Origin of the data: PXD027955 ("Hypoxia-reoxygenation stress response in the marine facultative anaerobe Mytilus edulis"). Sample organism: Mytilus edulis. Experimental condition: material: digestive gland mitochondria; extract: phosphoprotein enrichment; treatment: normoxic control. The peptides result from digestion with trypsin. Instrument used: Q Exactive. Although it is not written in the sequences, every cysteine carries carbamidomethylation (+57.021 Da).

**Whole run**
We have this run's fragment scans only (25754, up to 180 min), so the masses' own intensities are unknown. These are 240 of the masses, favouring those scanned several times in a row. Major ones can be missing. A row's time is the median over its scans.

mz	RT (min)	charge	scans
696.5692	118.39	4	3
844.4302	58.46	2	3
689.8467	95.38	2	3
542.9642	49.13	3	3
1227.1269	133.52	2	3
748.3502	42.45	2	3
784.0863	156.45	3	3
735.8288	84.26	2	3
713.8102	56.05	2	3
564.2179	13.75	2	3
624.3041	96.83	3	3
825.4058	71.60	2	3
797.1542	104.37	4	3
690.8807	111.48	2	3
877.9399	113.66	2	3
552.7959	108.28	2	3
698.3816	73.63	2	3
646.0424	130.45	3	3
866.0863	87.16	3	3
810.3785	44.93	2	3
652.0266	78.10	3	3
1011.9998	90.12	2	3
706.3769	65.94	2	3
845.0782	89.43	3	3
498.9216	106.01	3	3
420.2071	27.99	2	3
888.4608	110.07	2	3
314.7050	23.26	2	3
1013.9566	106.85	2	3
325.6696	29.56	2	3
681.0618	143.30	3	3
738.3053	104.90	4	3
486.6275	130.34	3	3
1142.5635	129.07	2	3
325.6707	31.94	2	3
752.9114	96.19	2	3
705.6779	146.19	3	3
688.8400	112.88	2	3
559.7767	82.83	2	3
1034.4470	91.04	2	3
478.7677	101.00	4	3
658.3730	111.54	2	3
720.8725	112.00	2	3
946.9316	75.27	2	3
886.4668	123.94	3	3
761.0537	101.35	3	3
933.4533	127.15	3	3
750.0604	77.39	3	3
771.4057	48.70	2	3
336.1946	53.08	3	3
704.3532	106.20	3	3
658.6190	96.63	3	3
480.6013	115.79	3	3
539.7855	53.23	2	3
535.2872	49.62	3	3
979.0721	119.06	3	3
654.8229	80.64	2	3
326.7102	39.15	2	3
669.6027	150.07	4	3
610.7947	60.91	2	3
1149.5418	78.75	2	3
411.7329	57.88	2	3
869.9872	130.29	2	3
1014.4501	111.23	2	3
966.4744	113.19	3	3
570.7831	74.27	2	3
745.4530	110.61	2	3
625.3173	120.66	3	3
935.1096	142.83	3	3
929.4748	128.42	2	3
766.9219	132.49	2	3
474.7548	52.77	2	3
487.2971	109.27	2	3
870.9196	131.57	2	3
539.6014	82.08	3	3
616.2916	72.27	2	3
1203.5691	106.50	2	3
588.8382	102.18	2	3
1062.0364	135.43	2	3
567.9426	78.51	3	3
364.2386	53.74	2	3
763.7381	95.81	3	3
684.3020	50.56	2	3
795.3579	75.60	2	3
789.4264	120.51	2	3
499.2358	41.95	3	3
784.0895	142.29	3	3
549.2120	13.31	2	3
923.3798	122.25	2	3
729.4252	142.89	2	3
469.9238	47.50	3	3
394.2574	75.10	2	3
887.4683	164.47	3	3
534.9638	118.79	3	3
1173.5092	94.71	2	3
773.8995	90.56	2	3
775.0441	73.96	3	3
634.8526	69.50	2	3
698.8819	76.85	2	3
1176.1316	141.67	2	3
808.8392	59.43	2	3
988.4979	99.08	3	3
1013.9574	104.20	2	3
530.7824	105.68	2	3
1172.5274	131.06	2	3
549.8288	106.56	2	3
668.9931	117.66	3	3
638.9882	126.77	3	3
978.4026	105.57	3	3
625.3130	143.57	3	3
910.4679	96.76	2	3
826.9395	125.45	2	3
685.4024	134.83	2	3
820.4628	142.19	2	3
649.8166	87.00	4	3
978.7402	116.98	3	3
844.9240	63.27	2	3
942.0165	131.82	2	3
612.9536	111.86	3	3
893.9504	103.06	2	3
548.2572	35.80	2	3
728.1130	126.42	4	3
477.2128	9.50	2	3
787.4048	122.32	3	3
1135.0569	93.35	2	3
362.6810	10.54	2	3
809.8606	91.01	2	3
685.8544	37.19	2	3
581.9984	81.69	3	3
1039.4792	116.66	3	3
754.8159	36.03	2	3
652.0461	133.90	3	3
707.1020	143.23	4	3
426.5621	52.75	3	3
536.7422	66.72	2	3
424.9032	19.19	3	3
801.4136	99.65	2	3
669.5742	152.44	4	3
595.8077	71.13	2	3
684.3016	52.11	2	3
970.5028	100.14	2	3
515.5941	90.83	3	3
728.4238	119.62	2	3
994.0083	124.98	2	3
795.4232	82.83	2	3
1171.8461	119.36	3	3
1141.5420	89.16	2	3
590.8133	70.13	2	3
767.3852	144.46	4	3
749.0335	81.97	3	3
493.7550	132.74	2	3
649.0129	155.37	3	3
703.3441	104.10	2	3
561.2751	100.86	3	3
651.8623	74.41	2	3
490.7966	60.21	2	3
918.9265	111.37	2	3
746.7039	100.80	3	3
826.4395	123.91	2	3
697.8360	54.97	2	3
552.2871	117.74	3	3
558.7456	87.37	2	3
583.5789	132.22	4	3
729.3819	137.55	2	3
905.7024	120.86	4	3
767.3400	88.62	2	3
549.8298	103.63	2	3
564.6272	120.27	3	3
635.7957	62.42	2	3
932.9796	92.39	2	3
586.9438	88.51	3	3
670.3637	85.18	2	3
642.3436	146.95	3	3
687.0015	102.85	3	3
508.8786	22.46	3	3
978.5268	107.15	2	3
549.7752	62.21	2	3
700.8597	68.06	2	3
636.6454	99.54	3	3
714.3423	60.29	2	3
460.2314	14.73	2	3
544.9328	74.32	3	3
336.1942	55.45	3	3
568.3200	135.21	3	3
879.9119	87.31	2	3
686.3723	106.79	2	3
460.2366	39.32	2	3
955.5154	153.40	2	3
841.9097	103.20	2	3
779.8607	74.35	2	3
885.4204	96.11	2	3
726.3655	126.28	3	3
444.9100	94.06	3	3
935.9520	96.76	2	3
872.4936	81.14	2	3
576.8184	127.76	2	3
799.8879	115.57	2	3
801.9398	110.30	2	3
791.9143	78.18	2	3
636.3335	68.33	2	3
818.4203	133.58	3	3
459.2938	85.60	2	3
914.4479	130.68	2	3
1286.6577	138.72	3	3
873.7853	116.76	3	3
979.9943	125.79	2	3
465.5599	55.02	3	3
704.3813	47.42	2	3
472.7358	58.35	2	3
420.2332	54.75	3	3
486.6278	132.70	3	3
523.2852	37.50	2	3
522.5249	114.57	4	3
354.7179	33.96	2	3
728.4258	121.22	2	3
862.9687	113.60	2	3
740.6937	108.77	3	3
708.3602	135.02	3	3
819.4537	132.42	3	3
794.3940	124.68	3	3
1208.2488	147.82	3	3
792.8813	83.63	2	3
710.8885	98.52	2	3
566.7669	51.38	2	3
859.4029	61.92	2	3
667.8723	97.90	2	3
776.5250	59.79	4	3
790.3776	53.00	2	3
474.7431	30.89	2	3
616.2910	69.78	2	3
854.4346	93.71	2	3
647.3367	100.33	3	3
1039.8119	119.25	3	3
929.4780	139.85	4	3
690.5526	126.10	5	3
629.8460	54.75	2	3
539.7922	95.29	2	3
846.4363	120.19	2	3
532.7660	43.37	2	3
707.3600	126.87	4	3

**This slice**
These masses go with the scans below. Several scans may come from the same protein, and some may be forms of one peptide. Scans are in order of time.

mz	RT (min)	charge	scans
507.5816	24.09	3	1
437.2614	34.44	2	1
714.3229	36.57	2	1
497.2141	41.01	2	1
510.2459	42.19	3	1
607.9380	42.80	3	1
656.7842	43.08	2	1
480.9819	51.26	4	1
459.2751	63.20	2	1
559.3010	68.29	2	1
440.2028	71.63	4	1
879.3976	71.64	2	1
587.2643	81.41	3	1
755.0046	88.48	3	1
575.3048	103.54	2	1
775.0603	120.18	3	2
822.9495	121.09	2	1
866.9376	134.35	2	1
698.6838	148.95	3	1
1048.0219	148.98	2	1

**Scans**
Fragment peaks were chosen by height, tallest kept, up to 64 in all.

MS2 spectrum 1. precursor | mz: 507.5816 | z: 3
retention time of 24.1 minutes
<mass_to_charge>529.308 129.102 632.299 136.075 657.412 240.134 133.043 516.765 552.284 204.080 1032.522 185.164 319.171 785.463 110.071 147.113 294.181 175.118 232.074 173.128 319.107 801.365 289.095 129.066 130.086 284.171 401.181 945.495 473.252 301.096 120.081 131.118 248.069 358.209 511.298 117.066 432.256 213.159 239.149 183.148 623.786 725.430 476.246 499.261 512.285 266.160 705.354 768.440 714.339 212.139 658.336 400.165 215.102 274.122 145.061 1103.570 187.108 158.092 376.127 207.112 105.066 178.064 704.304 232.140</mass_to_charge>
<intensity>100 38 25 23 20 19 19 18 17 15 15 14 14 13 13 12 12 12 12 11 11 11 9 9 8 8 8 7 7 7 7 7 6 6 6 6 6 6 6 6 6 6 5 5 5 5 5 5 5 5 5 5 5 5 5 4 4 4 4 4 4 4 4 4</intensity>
Assignments: 175.12 y1 +R, 232.14 y2 +G, 319.17 y3 +S, 432.26 y4 +I, 529.31 y5 +P, 785.46 y7 +QK, 945.50 y8 +C, 473.25 y8++, 1032.52 y9 +S, 516.77 y9++, 1103.57 y10 +A, 552.28 y10++, 632.30 y11++ +C, 145.06 b2 +GS, 158.09 y1-NH3, 511.30 y5-H2O, 512.29 y5-NH3, 768.44 y7-NH3, 623.79 y11-NH3++, 240.13 b3-H2O, 400.17 b4-H2O, 117.07 a2, 204.08 CA-CO internal, 232.07 CA internal, 248.07 SC internal, 274.12 LC internal, 289.10 CQ internal, 301.10 CAS-H2O internal, 319.11 CAS internal, 376.13 SCQ internal, 133.04 immonium C(cam)
Proposed peptide: GSLCASCQKPISGR
Estimated probability: 0.99
Source protein: PXN (MEDL_15330, A0A8S3R120)

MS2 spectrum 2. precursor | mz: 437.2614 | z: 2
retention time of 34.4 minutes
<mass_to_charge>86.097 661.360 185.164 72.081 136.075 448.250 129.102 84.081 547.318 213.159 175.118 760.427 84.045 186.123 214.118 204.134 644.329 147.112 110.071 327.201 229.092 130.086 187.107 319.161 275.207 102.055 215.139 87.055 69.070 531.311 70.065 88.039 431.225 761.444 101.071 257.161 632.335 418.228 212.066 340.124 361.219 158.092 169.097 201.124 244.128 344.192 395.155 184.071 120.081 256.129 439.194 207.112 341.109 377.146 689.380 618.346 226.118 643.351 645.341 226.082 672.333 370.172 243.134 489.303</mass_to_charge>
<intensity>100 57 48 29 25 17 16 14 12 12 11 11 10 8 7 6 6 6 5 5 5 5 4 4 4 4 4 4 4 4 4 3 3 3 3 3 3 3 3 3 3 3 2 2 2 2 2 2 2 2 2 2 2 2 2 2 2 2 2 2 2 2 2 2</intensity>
Assignments: 175.12 y1 +R, 361.22 y3 +SV, 448.25 y4 +S, 547.32 y5 +V, 661.36 y6 +N, 760.43 y7 +V, 213.16 b2 +IV, 327.20 b3 +N, 158.09 y1-NH3, 257.16 y2-NH3, 344.19 y3-NH3, 431.23 y4-NH3, 643.35 y6-H2O, 644.33 y6-NH3, 185.16 a2, 169.10 VS-H2O internal, 186.12 VN-CO internal, 187.11 VS internal, 214.12 VN internal, 72.08 immonium V, 86.10 immonium L/I, 87.06 immonium N
Proposed peptide: IVNVSSVR
Estimated probability: 0.99
Source protein: E1.1.1.30 (MEDL_68122, A0A8S3VNQ2)

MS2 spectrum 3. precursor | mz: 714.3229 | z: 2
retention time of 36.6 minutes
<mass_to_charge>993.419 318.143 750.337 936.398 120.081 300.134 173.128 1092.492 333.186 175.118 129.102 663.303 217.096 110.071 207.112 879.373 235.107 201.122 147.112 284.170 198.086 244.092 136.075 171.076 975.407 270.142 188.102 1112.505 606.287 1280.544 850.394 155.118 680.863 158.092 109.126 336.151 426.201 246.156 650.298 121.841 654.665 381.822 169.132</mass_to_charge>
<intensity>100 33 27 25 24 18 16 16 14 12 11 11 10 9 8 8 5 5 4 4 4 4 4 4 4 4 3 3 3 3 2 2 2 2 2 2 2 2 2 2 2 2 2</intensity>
Assignments: 175.12 y1 +R, 246.16 y2 +A, 333.19 y3 +S, 606.29 y6 +SAD, 663.30 y7 +G, 750.34 y8 +S, 879.37 y9 +E, 936.40 y10 +G, 993.42 y11 +G, 1092.49 y12 +V, 235.11 b2 +FS, 336.15 b3 +T, 158.09 y1-NH3, 975.41 y11-H2O, 217.10 b2-H2O, 318.14 b3-H2O, 207.11 a2, 173.13 TV-CO internal, 201.12 TV internal, 244.09 GGE internal, 120.08 immonium F
Proposed peptide: FSTVGGESGSADSAR
Estimated probability: 0.99
Source protein: KatE (MEDL_49958, A0A8S3TUD7)

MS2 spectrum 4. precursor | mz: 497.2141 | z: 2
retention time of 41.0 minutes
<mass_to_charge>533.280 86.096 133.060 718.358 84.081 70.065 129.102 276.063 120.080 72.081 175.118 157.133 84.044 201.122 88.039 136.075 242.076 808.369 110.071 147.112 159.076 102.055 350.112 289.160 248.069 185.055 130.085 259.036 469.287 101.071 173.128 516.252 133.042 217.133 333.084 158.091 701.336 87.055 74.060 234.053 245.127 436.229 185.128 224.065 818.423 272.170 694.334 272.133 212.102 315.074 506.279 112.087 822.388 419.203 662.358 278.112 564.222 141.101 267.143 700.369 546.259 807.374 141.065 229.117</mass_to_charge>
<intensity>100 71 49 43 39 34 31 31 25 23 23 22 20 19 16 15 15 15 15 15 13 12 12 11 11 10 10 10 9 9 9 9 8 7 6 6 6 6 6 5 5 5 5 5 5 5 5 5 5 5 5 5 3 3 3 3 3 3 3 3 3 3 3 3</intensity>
Assignments: 175.12 y1 +R, 289.16 y3 +GG, 436.23 y4 +F, 533.28 y5 +P, 267.14 y5++, 718.36 y7 +GQ, 276.06 b2 +DC, 333.08 b3 +G, 158.09 y1-NH3, 272.13 y3-NH3, 419.20 y4-NH3, 516.25 y5-NH3, 701.34 y7-NH3, 315.07 b3-H2O, 88.04 a1, 248.07 a2, 70.07 immonium P, 84.04 immonium Q-NH3, 101.07 immonium Q, 112.09 immonium R-NH3, 120.08 immonium F, 133.04 immonium C(cam)
Proposed peptide: DCGQPFGGR
Estimated probability: 0.99
Source protein: PXN (MEDL_15330, A0A8S3R120)

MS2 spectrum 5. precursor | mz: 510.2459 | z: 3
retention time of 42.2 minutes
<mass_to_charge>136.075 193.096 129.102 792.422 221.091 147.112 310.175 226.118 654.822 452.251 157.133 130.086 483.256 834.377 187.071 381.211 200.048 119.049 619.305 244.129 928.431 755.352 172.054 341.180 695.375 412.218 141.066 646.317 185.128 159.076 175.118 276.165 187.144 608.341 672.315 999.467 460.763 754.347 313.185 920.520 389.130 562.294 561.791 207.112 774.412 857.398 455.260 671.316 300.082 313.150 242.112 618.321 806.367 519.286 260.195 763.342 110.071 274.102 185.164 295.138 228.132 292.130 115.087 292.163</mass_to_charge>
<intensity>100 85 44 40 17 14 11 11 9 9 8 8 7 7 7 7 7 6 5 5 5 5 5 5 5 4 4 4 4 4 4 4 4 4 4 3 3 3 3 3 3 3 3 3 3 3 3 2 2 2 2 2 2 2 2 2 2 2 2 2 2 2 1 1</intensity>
Assignments: 147.11 y1 +K, 310.18 y2 +Y, 381.21 y3 +A, 452.25 y4 +A, 276.17 y5++ +V, 608.34 y6 +G, 695.38 y7 +S, 792.42 y8 +P, 920.52 y9 +K, 460.76 y9++, 561.79 y11++ +SD, 619.31 y12++ +D, 654.82 y13++ +A, 221.09 b2 +GY, 292.13 b3 +A, 129.10 y1-H2O, 130.09 y1-NH3, 292.16 y2-H2O, 774.41 y8-H2O, 646.32 y13-NH3++, 193.10 a2, 159.08 AD-CO internal, 187.07 AD internal, 228.13 GVA internal, 242.11 PSG internal, 244.13 DK internal, 274.10 ADS internal, 313.19 KPS internal, 341.18 DKP internal, 389.13 ADSD internal, 412.22 PSGVA internal, 483.26 PSGVAA internal, 136.08 immonium Y, 562.29 y11++ isotope
Proposed peptide: GYADSDKPSGVAAYK
Estimated probability: 0.99
Source protein: EPHX4 (MEDL_55303, A0A8S3ULQ1)

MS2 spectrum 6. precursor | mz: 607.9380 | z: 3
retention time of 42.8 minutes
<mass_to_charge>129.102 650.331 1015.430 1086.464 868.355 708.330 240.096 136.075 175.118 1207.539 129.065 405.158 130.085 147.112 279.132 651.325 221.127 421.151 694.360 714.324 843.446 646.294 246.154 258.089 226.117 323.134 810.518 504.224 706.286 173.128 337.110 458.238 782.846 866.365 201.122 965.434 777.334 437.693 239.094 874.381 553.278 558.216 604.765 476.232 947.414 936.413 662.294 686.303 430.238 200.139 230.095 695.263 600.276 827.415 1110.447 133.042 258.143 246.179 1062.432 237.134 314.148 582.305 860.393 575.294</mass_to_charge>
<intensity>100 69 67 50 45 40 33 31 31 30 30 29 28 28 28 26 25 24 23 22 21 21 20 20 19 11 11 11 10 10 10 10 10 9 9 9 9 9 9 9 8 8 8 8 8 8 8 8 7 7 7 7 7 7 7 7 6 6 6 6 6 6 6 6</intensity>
Assignments: 147.11 y1 +K, 246.18 y2 +V, 553.28 y4 +CF, 650.33 y5 +P, 947.41 y7 +CH, 1207.54 y9 +PY, 782.85 y12++ +NDK, 129.10 y1-H2O, 130.09 y1-NH3, 240.10 b2-H2O, 706.29 b11-H2O++, 405.16 PCF internal, 421.15 PYC internal, 504.22 PCFV internal, 133.04 immonium C(cam), 136.08 immonium Y
Proposed peptide: EQNDKPYCHPCFVK
Estimated probability: 0.99
Source protein: PXN (MEDL_15330, A0A8S3R120)

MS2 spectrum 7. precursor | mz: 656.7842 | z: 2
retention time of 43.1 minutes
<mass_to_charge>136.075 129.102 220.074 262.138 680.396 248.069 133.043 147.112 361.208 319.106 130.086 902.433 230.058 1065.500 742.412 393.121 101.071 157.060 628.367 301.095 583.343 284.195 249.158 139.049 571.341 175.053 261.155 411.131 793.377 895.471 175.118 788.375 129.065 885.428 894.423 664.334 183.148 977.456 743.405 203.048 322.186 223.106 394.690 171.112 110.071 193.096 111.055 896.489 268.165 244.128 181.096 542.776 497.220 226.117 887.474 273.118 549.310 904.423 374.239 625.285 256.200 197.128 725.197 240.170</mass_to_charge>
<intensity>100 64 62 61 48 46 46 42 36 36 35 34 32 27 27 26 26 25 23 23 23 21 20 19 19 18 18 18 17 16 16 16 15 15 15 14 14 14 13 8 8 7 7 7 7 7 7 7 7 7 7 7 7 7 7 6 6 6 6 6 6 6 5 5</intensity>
Assignments: 147.11 y1 +K, 262.14 y2 +D, 361.21 y3 +V, 571.34 y5 +PI, 628.37 y6 +G, 742.41 y7 +N, 902.43 y8 +C, 1065.50 y9 +Y, 248.07 b2 +CS, 411.13 b3 +Y, 129.10 y1-H2O, 130.09 y1-NH3, 244.13 y2-H2O, 230.06 b2-H2O, 393.12 b3-H2O, 725.20 b6-NH3, 133.04 a1, 220.07 a2, 268.17 GPI internal, 136.08 immonium Y
Proposed peptide: CSYCNGPIVDK
Estimated probability: 0.99
Source protein: PXN (MEDL_15330, A0A8S3R120)

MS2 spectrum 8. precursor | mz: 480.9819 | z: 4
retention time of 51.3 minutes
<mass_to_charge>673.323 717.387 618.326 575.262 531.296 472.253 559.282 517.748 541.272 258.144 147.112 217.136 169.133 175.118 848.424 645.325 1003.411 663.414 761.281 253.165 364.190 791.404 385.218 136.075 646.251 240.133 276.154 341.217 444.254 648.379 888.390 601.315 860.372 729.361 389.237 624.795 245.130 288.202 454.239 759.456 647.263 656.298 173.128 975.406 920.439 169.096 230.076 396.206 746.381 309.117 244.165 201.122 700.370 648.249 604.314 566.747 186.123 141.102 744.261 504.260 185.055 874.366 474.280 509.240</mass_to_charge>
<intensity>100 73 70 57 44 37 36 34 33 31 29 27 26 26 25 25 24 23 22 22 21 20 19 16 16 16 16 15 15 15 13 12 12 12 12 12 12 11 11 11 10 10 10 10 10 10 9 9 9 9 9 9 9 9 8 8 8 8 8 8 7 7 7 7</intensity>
Assignments: 147.11 y1 +K, 276.15 y2 +E, 389.24 y3 +I, 504.26 y4 +D, 791.40 y6 +MR, 396.21 y6++, 920.44 y7 +E, 517.75 y8++ +N, 575.26 y9++ +D, 624.80 y10++ +V, 385.22 b3 +LRD, 472.25 b4 +S, 559.28 b5 +S, 673.32 b6 +N, 258.14 y2-H2O, 509.24 y8-NH3++, 566.75 y9-NH3++, 253.17 b2-NH3, 454.24 b4-H2O, 541.27 b5-H2O, 656.30 b6-NH3, 444.25 a4, 645.33 a6, 230.08 DN internal
Proposed peptide: LRDSSNVDNEMRDIEK
Estimated probability: 0.99
Source protein: SLC2A13 (MEDL_59130, A0A8S3UT14)

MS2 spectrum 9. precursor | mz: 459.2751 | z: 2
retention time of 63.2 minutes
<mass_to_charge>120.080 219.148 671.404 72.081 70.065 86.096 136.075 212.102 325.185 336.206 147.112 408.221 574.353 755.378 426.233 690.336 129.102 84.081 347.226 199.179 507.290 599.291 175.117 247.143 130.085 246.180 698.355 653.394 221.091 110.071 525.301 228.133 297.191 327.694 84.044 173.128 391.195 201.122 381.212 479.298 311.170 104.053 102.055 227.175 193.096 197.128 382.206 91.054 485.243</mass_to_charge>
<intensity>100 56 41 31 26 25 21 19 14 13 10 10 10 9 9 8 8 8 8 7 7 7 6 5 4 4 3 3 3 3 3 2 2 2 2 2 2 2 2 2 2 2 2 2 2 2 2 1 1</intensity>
Assignments: 147.11 y1 +K, 246.18 y2 +V, 347.23 y3 +T, 574.35 y5 +NL, 671.40 y6 +P, 336.21 y6++, 247.14 b2 +FV, 129.10 y1-H2O, 130.09 y1-NH3, 653.39 y6-H2O, 327.69 y6-NH3++, 219.15 a2, 173.13 TV-CO internal, 197.13 VP internal, 201.12 TV internal, 212.10 PN internal, 228.13 NL internal, 311.17 VPN internal, 325.19 PNL internal, 426.23 PNLT internal, 525.30 PNLTV internal, 70.07 immonium P, 72.08 immonium V, 84.08 immonium K-NH3, 86.10 immonium L/I, 120.08 immonium F
Proposed peptide: FVPNLTVK
Estimated probability: 0.98
Source protein: EPHX4 (MEDL_55303, A0A8S3ULQ1)

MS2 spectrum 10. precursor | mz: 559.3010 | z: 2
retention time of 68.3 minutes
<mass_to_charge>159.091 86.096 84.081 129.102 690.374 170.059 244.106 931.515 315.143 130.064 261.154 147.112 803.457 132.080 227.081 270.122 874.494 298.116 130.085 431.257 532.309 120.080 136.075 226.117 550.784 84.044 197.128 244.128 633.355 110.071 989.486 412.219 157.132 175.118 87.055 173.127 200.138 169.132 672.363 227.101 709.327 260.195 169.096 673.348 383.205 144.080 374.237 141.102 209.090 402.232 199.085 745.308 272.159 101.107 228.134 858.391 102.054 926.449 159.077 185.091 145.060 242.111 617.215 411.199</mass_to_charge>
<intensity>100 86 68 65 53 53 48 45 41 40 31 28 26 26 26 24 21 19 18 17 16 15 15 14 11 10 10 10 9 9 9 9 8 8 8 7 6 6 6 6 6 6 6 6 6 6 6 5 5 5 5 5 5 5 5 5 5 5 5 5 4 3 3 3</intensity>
Assignments: 147.11 y1 +K, 261.15 y2 +N, 374.24 y3 +L, 431.26 y4 +G, 532.31 y5 +T, 633.36 y6 +T, 690.37 y7 +G, 803.46 y8 +L, 402.23 y8++, 874.49 y9 +A, 931.52 y10 +G, 244.11 b2 +WG, 315.14 b3 +A, 129.10 y1-H2O, 130.09 y1-NH3, 244.13 y2-NH3, 672.36 y7-H2O, 673.35 y7-NH3, 550.78 parent-NH3++, 159.08 GT internal, 200.14 LN-CO internal, 228.13 LN internal, 272.16 LGT internal, 84.08 immonium K-NH3, 86.10 immonium L/I, 87.06 immonium N, 101.11 immonium K, 159.09 immonium W
Proposed peptide: WGALGTTGLNK
Estimated probability: 0.99
Source protein: AQP4 (MEDL_45480, A0A8S3TND3)

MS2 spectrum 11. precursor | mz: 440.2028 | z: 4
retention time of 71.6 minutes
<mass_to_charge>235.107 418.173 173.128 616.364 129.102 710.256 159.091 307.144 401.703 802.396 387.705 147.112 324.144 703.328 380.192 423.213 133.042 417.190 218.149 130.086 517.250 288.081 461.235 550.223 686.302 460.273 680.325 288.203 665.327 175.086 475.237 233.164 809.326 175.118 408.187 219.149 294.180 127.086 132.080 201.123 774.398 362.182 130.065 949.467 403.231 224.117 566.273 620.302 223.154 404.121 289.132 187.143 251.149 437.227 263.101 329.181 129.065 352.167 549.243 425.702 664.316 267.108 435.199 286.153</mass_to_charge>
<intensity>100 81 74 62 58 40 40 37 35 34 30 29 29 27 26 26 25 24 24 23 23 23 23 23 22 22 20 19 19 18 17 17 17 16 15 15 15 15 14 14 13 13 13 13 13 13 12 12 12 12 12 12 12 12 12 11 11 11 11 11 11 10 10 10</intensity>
Assignments: 147.11 y1 +K, 307.14 y2 +C, 435.20 y3 +Q, 550.22 y4 +D, 710.26 y5 +C, 809.33 y6 +V, 286.15 b2 +VW, 423.21 b3 +H, 802.40 b6 +IEH, 401.70 b6++, 949.47 b7 +F, 475.24 b7++, 129.10 y1-H2O, 130.09 y1-NH3, 289.13 y2-H2O, 417.19 y3-H2O, 418.17 y3-NH3, 267.11 y4-NH3++, 774.40 a6, 362.18 HIE-H2O internal, 380.19 HIE internal, 404.12 CDQ internal, 437.23 WHI internal, 517.25 HIEH internal, 566.27 WHIE internal, 133.04 immonium C(cam), 159.09 immonium W
Proposed peptide: VWHIEHFVCDQCK
Estimated probability: 0.99
Source protein: PXN (MEDL_15330, A0A8S3R120)

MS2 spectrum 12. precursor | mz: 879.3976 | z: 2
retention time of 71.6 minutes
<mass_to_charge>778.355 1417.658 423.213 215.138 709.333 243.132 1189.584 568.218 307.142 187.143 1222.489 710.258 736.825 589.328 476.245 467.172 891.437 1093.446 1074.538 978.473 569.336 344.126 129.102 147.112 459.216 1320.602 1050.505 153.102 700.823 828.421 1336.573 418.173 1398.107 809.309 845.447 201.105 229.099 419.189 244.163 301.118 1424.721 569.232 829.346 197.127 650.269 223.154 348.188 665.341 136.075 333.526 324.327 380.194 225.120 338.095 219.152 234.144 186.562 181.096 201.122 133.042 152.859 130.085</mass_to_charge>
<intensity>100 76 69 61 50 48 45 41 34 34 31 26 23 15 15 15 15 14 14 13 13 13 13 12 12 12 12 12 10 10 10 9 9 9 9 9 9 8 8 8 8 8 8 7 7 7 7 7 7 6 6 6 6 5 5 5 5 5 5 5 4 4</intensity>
The same neutral mass as scan 11, in a different charge state and at about the same time. The peaks in common include scan 11's b3, y1, y2 and y5.
Assignments: 147.11 y1 +K, 307.14 y2 +C, 710.26 y5 +CDQ, 1093.45 y8 +HFV, 1222.49 y9 +E, 736.83 y11++ +HI, 423.21 b3 +VWH, 665.34 b5 +IE, 129.10 y1-H2O, 130.09 y1-NH3, 418.17 y3-NH3, 380.19 HIE internal, 133.04 immonium C(cam)
Proposed peptide: VWHIEHFVCDQCK
Estimated probability: 0.99
Source protein: PXN (MEDL_15330, A0A8S3R120)

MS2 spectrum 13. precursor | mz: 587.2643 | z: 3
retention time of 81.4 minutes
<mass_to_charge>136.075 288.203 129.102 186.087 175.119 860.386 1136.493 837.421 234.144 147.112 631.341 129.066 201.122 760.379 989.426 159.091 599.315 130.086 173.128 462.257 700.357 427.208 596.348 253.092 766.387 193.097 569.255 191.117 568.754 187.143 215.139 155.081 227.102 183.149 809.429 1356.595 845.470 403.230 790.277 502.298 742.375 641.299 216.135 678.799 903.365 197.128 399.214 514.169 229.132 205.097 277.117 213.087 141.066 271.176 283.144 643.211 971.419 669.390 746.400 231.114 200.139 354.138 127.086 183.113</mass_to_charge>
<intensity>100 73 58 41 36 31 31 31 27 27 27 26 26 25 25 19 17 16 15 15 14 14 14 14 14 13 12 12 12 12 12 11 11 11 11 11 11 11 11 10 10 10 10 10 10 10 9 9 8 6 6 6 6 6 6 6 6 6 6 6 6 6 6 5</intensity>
Assignments: 147.11 y1 +K, 234.14 y2 +S, 462.26 y4 +DI, 599.32 y5 +H, 700.36 y6 +T, 860.39 y7 +C, 989.43 y8 +E, 1136.49 y9 +F, 568.75 y9++, 1356.60 y11 +GY, 678.80 y11++, 129.07 b2 +GA, 186.09 b3 +G, 129.10 y1-H2O, 130.09 y1-NH3, 216.14 y2-H2O, 971.42 y8-H2O, 354.14 THD internal, 514.17 CTHD internal, 136.08 immonium Y, 569.26 y9++ isotope
Proposed peptide: GAGAFGYFECTHDISK
Estimated probability: 0.99
Source protein: KatE (MEDL_49958, A0A8S3TUD7)

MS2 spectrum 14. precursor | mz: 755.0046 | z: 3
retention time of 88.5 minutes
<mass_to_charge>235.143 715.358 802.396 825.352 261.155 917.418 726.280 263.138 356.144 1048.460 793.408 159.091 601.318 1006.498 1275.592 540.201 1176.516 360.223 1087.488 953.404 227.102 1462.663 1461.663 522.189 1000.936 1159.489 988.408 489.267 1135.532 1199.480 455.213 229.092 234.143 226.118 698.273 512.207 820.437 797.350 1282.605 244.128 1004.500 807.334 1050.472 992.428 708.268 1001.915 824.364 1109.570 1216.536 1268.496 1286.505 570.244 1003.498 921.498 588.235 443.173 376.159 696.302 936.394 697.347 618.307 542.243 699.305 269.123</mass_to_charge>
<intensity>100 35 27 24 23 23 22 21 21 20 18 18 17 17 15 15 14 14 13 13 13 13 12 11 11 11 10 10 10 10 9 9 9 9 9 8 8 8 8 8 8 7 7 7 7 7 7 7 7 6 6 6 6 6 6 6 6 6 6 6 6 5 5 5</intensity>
Assignments: 261.16 y2 +NK, 360.22 y3 +V, 489.27 y4 +E, 618.31 y5 +E, 715.36 y6 +P, 802.40 y7 +S, 917.42 y8 +D, 1048.46 y9 +M, 1176.52 y10 +Q, 1275.59 y11 +V, 1461.66 y12 +W, 1000.94 y17++, 1050.47 y18++ +V, 263.14 b2 +YV, 988.41 b8, 1087.49 b9 +V, 1001.92 b17++, 244.13 y2-NH3, 697.35 y6-H2O, 1159.49 y10-NH3, 992.43 y17-NH3++, 235.14 a2, 227.10 PE internal, 356.14 PEE internal, 443.17 SPEE internal, 455.21 PEEV internal, 159.09 immonium W, 1462.66 y12 isotope
Proposed peptide: YVEDASHWVQMDSPEEVNK
Estimated probability: 0.99
Source protein: EPHX4 (MEDL_55303, A0A8S3ULQ1)

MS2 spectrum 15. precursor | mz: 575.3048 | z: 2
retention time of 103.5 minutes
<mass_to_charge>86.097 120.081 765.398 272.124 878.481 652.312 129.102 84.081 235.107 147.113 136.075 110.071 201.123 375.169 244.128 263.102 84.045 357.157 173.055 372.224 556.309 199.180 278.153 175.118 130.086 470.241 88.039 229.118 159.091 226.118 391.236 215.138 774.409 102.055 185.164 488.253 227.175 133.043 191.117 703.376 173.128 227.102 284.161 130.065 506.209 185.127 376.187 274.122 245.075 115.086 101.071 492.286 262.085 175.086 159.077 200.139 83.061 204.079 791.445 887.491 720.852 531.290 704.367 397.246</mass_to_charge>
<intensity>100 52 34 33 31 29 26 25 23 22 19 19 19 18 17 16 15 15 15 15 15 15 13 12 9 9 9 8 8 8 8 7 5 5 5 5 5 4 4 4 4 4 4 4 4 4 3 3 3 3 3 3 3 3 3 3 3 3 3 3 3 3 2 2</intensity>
Assignments: 147.11 y1 +K, 278.15 y2 +M, 391.24 y3 +L, 492.29 y4 +T, 652.31 y5 +C, 765.40 y6 +L, 878.48 y7 +I, 173.06 b2 +DG, 272.12 b3 +V, 129.10 y1-H2O, 130.09 y1-NH3, 88.04 a1, 244.13 a3, 199.18 IL-CO internal, 215.14 TL internal, 227.18 IL internal, 262.09 CT internal, 274.12 LC internal, 357.16 LCT-H2O internal, 375.17 LCT internal, 488.25 ILCT internal, 506.21 CTLM internal, 84.08 immonium K-NH3, 86.10 immonium L/I, 133.04 immonium C(cam)
Proposed peptide: DGVILCTLMK
Estimated probability: 0.99
Source protein: Transgelin (MEDL_50287, A0A8S3UAI8)

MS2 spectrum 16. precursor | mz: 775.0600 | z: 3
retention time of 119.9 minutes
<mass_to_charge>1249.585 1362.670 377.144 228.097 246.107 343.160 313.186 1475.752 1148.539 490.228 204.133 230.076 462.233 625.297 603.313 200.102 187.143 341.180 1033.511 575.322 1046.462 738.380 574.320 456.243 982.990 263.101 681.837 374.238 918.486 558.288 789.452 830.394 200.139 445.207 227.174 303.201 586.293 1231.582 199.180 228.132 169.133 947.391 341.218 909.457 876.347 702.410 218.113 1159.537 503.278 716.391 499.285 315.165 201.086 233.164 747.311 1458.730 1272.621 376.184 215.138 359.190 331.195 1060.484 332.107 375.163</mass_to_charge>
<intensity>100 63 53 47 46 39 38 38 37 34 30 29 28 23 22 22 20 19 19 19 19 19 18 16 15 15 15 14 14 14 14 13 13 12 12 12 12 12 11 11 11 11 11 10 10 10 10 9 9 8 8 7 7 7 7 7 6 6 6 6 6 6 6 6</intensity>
Assignments: 204.13 y2 +GK, 303.20 y3 +V, 374.24 y4 +A, 503.28 y5 +E, 574.32 y6 +A, 702.41 y7 +K, 918.49 y9 +ES, 1033.51 y10 +D, 1148.54 y11 +D, 1249.59 y12 +T, 625.30 y12++, 1362.67 y13 +I, 681.84 y13++, 1475.75 y14 +L, 738.38 y14++, 909.46 y17++ +DNI, 982.99 y18++ +F, 246.11 b3 +SGT, 359.19 b4 +I, 1231.58 y12-H2O, 1458.73 y14-NH3, 228.10 b3-H2O, 341.18 b4-H2O, 830.39 b8-H2O, 218.11 a3, 331.20 a4, 187.14 TI-CO internal, 199.18 IL-CO internal, 200.14 KA internal, 201.09 AE internal, 215.14 TI internal, 227.17 IL internal, 228.13 NI internal, 230.08 DN internal, 263.10 FD internal, 332.11 TDD internal, 341.22 NIL internal, 343.16 DNI internal, 376.18 IFD internal, 377.14 FDN internal, 456.24 DNIL internal, 490.23 IFDN internal
Proposed peptide: SGTIFDNILITDDESKAEAVGK
Estimated probability: 0.75
Next best: another sequence or form, probability 0.25

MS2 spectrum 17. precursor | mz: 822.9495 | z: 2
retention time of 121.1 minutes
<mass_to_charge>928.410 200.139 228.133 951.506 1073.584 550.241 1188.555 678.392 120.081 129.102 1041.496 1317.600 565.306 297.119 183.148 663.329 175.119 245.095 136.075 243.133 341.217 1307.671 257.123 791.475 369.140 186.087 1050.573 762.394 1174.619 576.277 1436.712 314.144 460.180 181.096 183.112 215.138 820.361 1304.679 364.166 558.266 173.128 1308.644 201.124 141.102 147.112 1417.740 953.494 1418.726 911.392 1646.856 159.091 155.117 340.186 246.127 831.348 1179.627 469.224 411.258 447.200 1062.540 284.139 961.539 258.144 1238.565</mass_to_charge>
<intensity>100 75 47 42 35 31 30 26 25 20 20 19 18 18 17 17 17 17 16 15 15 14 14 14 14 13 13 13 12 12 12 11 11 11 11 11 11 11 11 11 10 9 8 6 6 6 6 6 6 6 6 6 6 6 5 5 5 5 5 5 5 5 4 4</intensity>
Assignments: 147.11 y1 +K, 364.17 y3 +GC, 550.24 y4 +W, 663.33 y5 +I, 762.39 y6 +V, 1073.58 y9 +PTL, 1174.62 y10 +T, 228.13 b2 +NI, 341.22 b3 +I, 129.10 y1-H2O, 200.14 a2, 411.26 PTLV internal, 159.09 immonium W
Proposed peptide: NIIETPTLVIWGCK selected as M+1
Estimated probability: 0.99
Source protein: EPHX4 (MEDL_55303, A0A8S3ULQ1)

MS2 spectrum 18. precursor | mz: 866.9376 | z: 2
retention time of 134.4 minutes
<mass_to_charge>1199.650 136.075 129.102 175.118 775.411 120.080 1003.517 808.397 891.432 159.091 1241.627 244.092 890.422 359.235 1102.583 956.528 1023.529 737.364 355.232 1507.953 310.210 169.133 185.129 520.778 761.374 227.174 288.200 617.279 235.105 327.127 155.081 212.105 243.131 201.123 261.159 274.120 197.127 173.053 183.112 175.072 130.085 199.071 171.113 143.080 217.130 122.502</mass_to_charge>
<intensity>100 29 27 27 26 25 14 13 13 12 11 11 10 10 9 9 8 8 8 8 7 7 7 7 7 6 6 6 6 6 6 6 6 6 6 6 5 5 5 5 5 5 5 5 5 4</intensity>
Assignments: 175.12 y1 +R, 288.20 y2 +L, 359.24 y3 +A, 775.41 y7, 890.42 y8 +D, 1003.52 y9 +I, 1102.58 y10 +V, 1199.65 y11 +P, 143.08 b2 +AA, 212.11 b3-H2O, 310.21 PVI internal, 891.43 y8 isotope
Proposed peptide: AASSSEPVIDAMVDALR selected as M+1
Estimated probability: 0.99
Source protein: E1.1.1.30 (MEDL_68122, A0A8S3VNQ2)

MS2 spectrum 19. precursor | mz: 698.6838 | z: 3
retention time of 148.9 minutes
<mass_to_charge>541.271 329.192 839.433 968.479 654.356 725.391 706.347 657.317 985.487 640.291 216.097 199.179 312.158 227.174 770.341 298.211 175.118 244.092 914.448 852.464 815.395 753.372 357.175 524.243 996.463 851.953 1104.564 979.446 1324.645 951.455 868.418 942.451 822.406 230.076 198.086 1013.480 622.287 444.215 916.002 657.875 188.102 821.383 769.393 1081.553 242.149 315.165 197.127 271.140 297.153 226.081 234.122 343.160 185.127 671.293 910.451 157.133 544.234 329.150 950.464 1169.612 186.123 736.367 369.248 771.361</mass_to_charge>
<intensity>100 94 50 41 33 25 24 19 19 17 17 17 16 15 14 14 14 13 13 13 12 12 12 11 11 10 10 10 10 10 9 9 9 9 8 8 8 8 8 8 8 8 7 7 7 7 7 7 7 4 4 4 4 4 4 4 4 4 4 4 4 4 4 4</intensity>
Assignments: 175.12 y1 +R, 329.19 y3 +GP, 444.22 y4 +D, 541.27 y5 +P, 271.14 y5++, 654.36 y6 +L, 725.39 y7 +A, 839.43 y8 +N, 968.48 y9 +E, 1081.55 y10 +L, 1324.65 y12 +DQ, 216.10 b2 +NT, 315.17 b3 +V, 544.23 b5 +DN, 657.32 b6 +L, 1013.48 b9 +LDQ, 524.24 y5-NH3, 822.41 y8-NH3, 950.46 y9-H2O, 951.46 y9-NH3, 198.09 b2-H2O, 297.15 b3-H2O, 640.29 b6-NH3, 753.37 b7-NH3, 996.46 b9-NH3, 188.10 a2, 985.49 a9, 157.13 AL-CO internal, 185.13 AL internal, 199.18 LL-CO internal, 227.17 LL internal, 230.08 DN internal, 242.15 QL internal, 244.09 DQ internal, 343.16 DNL internal, 357.18 LDQ internal
Proposed peptide: NTVDNLLDQLENALPDGPR
Estimated probability: 0.99
Source protein: PXN (MEDL_15330, A0A8S3R120)

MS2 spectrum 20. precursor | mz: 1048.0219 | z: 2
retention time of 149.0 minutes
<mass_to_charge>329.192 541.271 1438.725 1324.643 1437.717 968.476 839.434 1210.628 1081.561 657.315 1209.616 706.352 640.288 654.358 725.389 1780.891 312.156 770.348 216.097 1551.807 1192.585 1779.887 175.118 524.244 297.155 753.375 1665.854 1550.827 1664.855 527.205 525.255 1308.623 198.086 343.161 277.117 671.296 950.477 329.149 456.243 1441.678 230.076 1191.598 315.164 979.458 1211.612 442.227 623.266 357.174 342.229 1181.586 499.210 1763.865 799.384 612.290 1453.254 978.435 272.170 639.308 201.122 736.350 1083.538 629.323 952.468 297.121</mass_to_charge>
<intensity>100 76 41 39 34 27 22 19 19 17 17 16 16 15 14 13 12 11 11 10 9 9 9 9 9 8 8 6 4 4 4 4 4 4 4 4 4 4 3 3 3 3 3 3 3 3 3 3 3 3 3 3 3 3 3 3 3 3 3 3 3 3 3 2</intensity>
Assignments: 175.12 y1 +R, 272.17 y2 +P, 329.19 y3 +G, 541.27 y5 +PD, 654.36 y6 +L, 725.39 y7 +A, 839.43 y8 +N, 968.48 y9 +E, 1081.56 y10 +L, 1209.62 y11 +Q, 1324.64 y12 +D, 1437.72 y13 +L, 1664.86 y15 +NL, 1779.89 y16 +D, 216.10 b2 +NT, 315.16 b3 +V, 657.32 b6 +DNL, 524.24 y5-NH3, 1191.60 y11-H2O, 1192.59 y11-NH3, 198.09 b2-H2O, 297.16 b3-H2O, 527.21 b5-NH3, 639.31 b6-H2O, 640.29 b6-NH3, 753.38 b7-NH3, 629.32 a6, 201.12 TV internal, 230.08 DN internal, 343.16 DNL internal, 357.17 LDQ internal, 442.23 VDNL internal, 456.24 DNLL internal, 1210.63 y11 isotope, 1438.73 y13 isotope, 1665.85 y15 isotope, 1780.89 y16 isotope
Proposed peptide: NTVDNLLDQLENALPDGPR selected as M+1
Estimated probability: 0.85
Next best: another sequence or form, probability 0.15
Source protein: PXN (MEDL_15330, A0A8S3R120)

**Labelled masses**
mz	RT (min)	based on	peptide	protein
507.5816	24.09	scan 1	GSLCASCQKPISGR	PXN (A0A8S3R120)
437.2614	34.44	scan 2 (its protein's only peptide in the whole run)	IVNVSSVR	E1.1.1.30 (A0A8S3VNQ2) (rests on one peptide)
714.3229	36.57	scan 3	FSTVGGESGSADSAR	KatE (A0A8S3TUD7)
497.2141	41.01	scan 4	DCGQPFGGR	PXN (A0A8S3R120)
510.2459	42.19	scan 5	GYADSDKPSGVAAYK	EPHX4 (A0A8S3ULQ1)
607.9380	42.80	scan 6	EQNDKPYCHPCFVK	PXN (A0A8S3R120)
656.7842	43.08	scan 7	CSYCNGPIVDK	PXN (A0A8S3R120)
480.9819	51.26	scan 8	LRDSSNVDNEMRDIEK	SLC2A13 (A0A8S3UT14)
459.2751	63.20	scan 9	FVPNLTVK	EPHX4 (A0A8S3ULQ1)
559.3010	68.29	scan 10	WGALGTTGLNK	AQP4 (A0A8S3TND3)
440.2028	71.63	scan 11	VWHIEHFVCDQCK	PXN (A0A8S3R120)
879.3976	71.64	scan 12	VWHIEHFVCDQCK	PXN (A0A8S3R120)
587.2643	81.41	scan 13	GAGAFGYFECTHDISK	KatE (A0A8S3TUD7)
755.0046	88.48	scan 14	YVEDASHWVQMDSPEEVNK	EPHX4 (A0A8S3ULQ1)
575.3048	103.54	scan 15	DGVILCTLMK	Transgelin (A0A8S3UAI8)
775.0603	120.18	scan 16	SGTIFDNILITDDESKAEAVGK (uncertain)	-
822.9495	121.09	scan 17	NIIETPTLVIWGCK selected as M+1	EPHX4 (A0A8S3ULQ1)
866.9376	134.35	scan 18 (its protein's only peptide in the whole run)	AASSSEPVIDAMVDALR selected as M+1	E1.1.1.30 (A0A8S3VNQ2) (rests on one peptide)
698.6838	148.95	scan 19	NTVDNLLDQLENALPDGPR	PXN (A0A8S3R120)
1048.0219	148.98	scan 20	NTVDNLLDQLENALPDGPR selected as M+1	PXN (A0A8S3R120)

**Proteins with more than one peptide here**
- Scans 1, 4, 6, 7, 11, 12, 19 and 20: 6 peptides of PXN (MEDL_15330, A0A8S3R120). These scans cover residues 42-60, 207-219, 248-258, 335-343, 363-376 and 406-419 of its 422 residues.
- Scans 2 and 18: 2 peptides of E1.1.1.30 (MEDL_68122, A0A8S3VNQ2). These scans cover residues 514-521 and 620-636 of its 689 residues.
- Scans 3 and 13: 2 peptides of KatE (MEDL_49958, A0A8S3TUD7). These scans cover residues 75-90 and 110-124 of its 1096 residues.
- Scans 5, 9, 14 and 17: 4 peptides of EPHX4 (MEDL_55303, A0A8S3ULQ1). These scans cover residues 94-108, 266-279 and 294-320 of its 328 residues.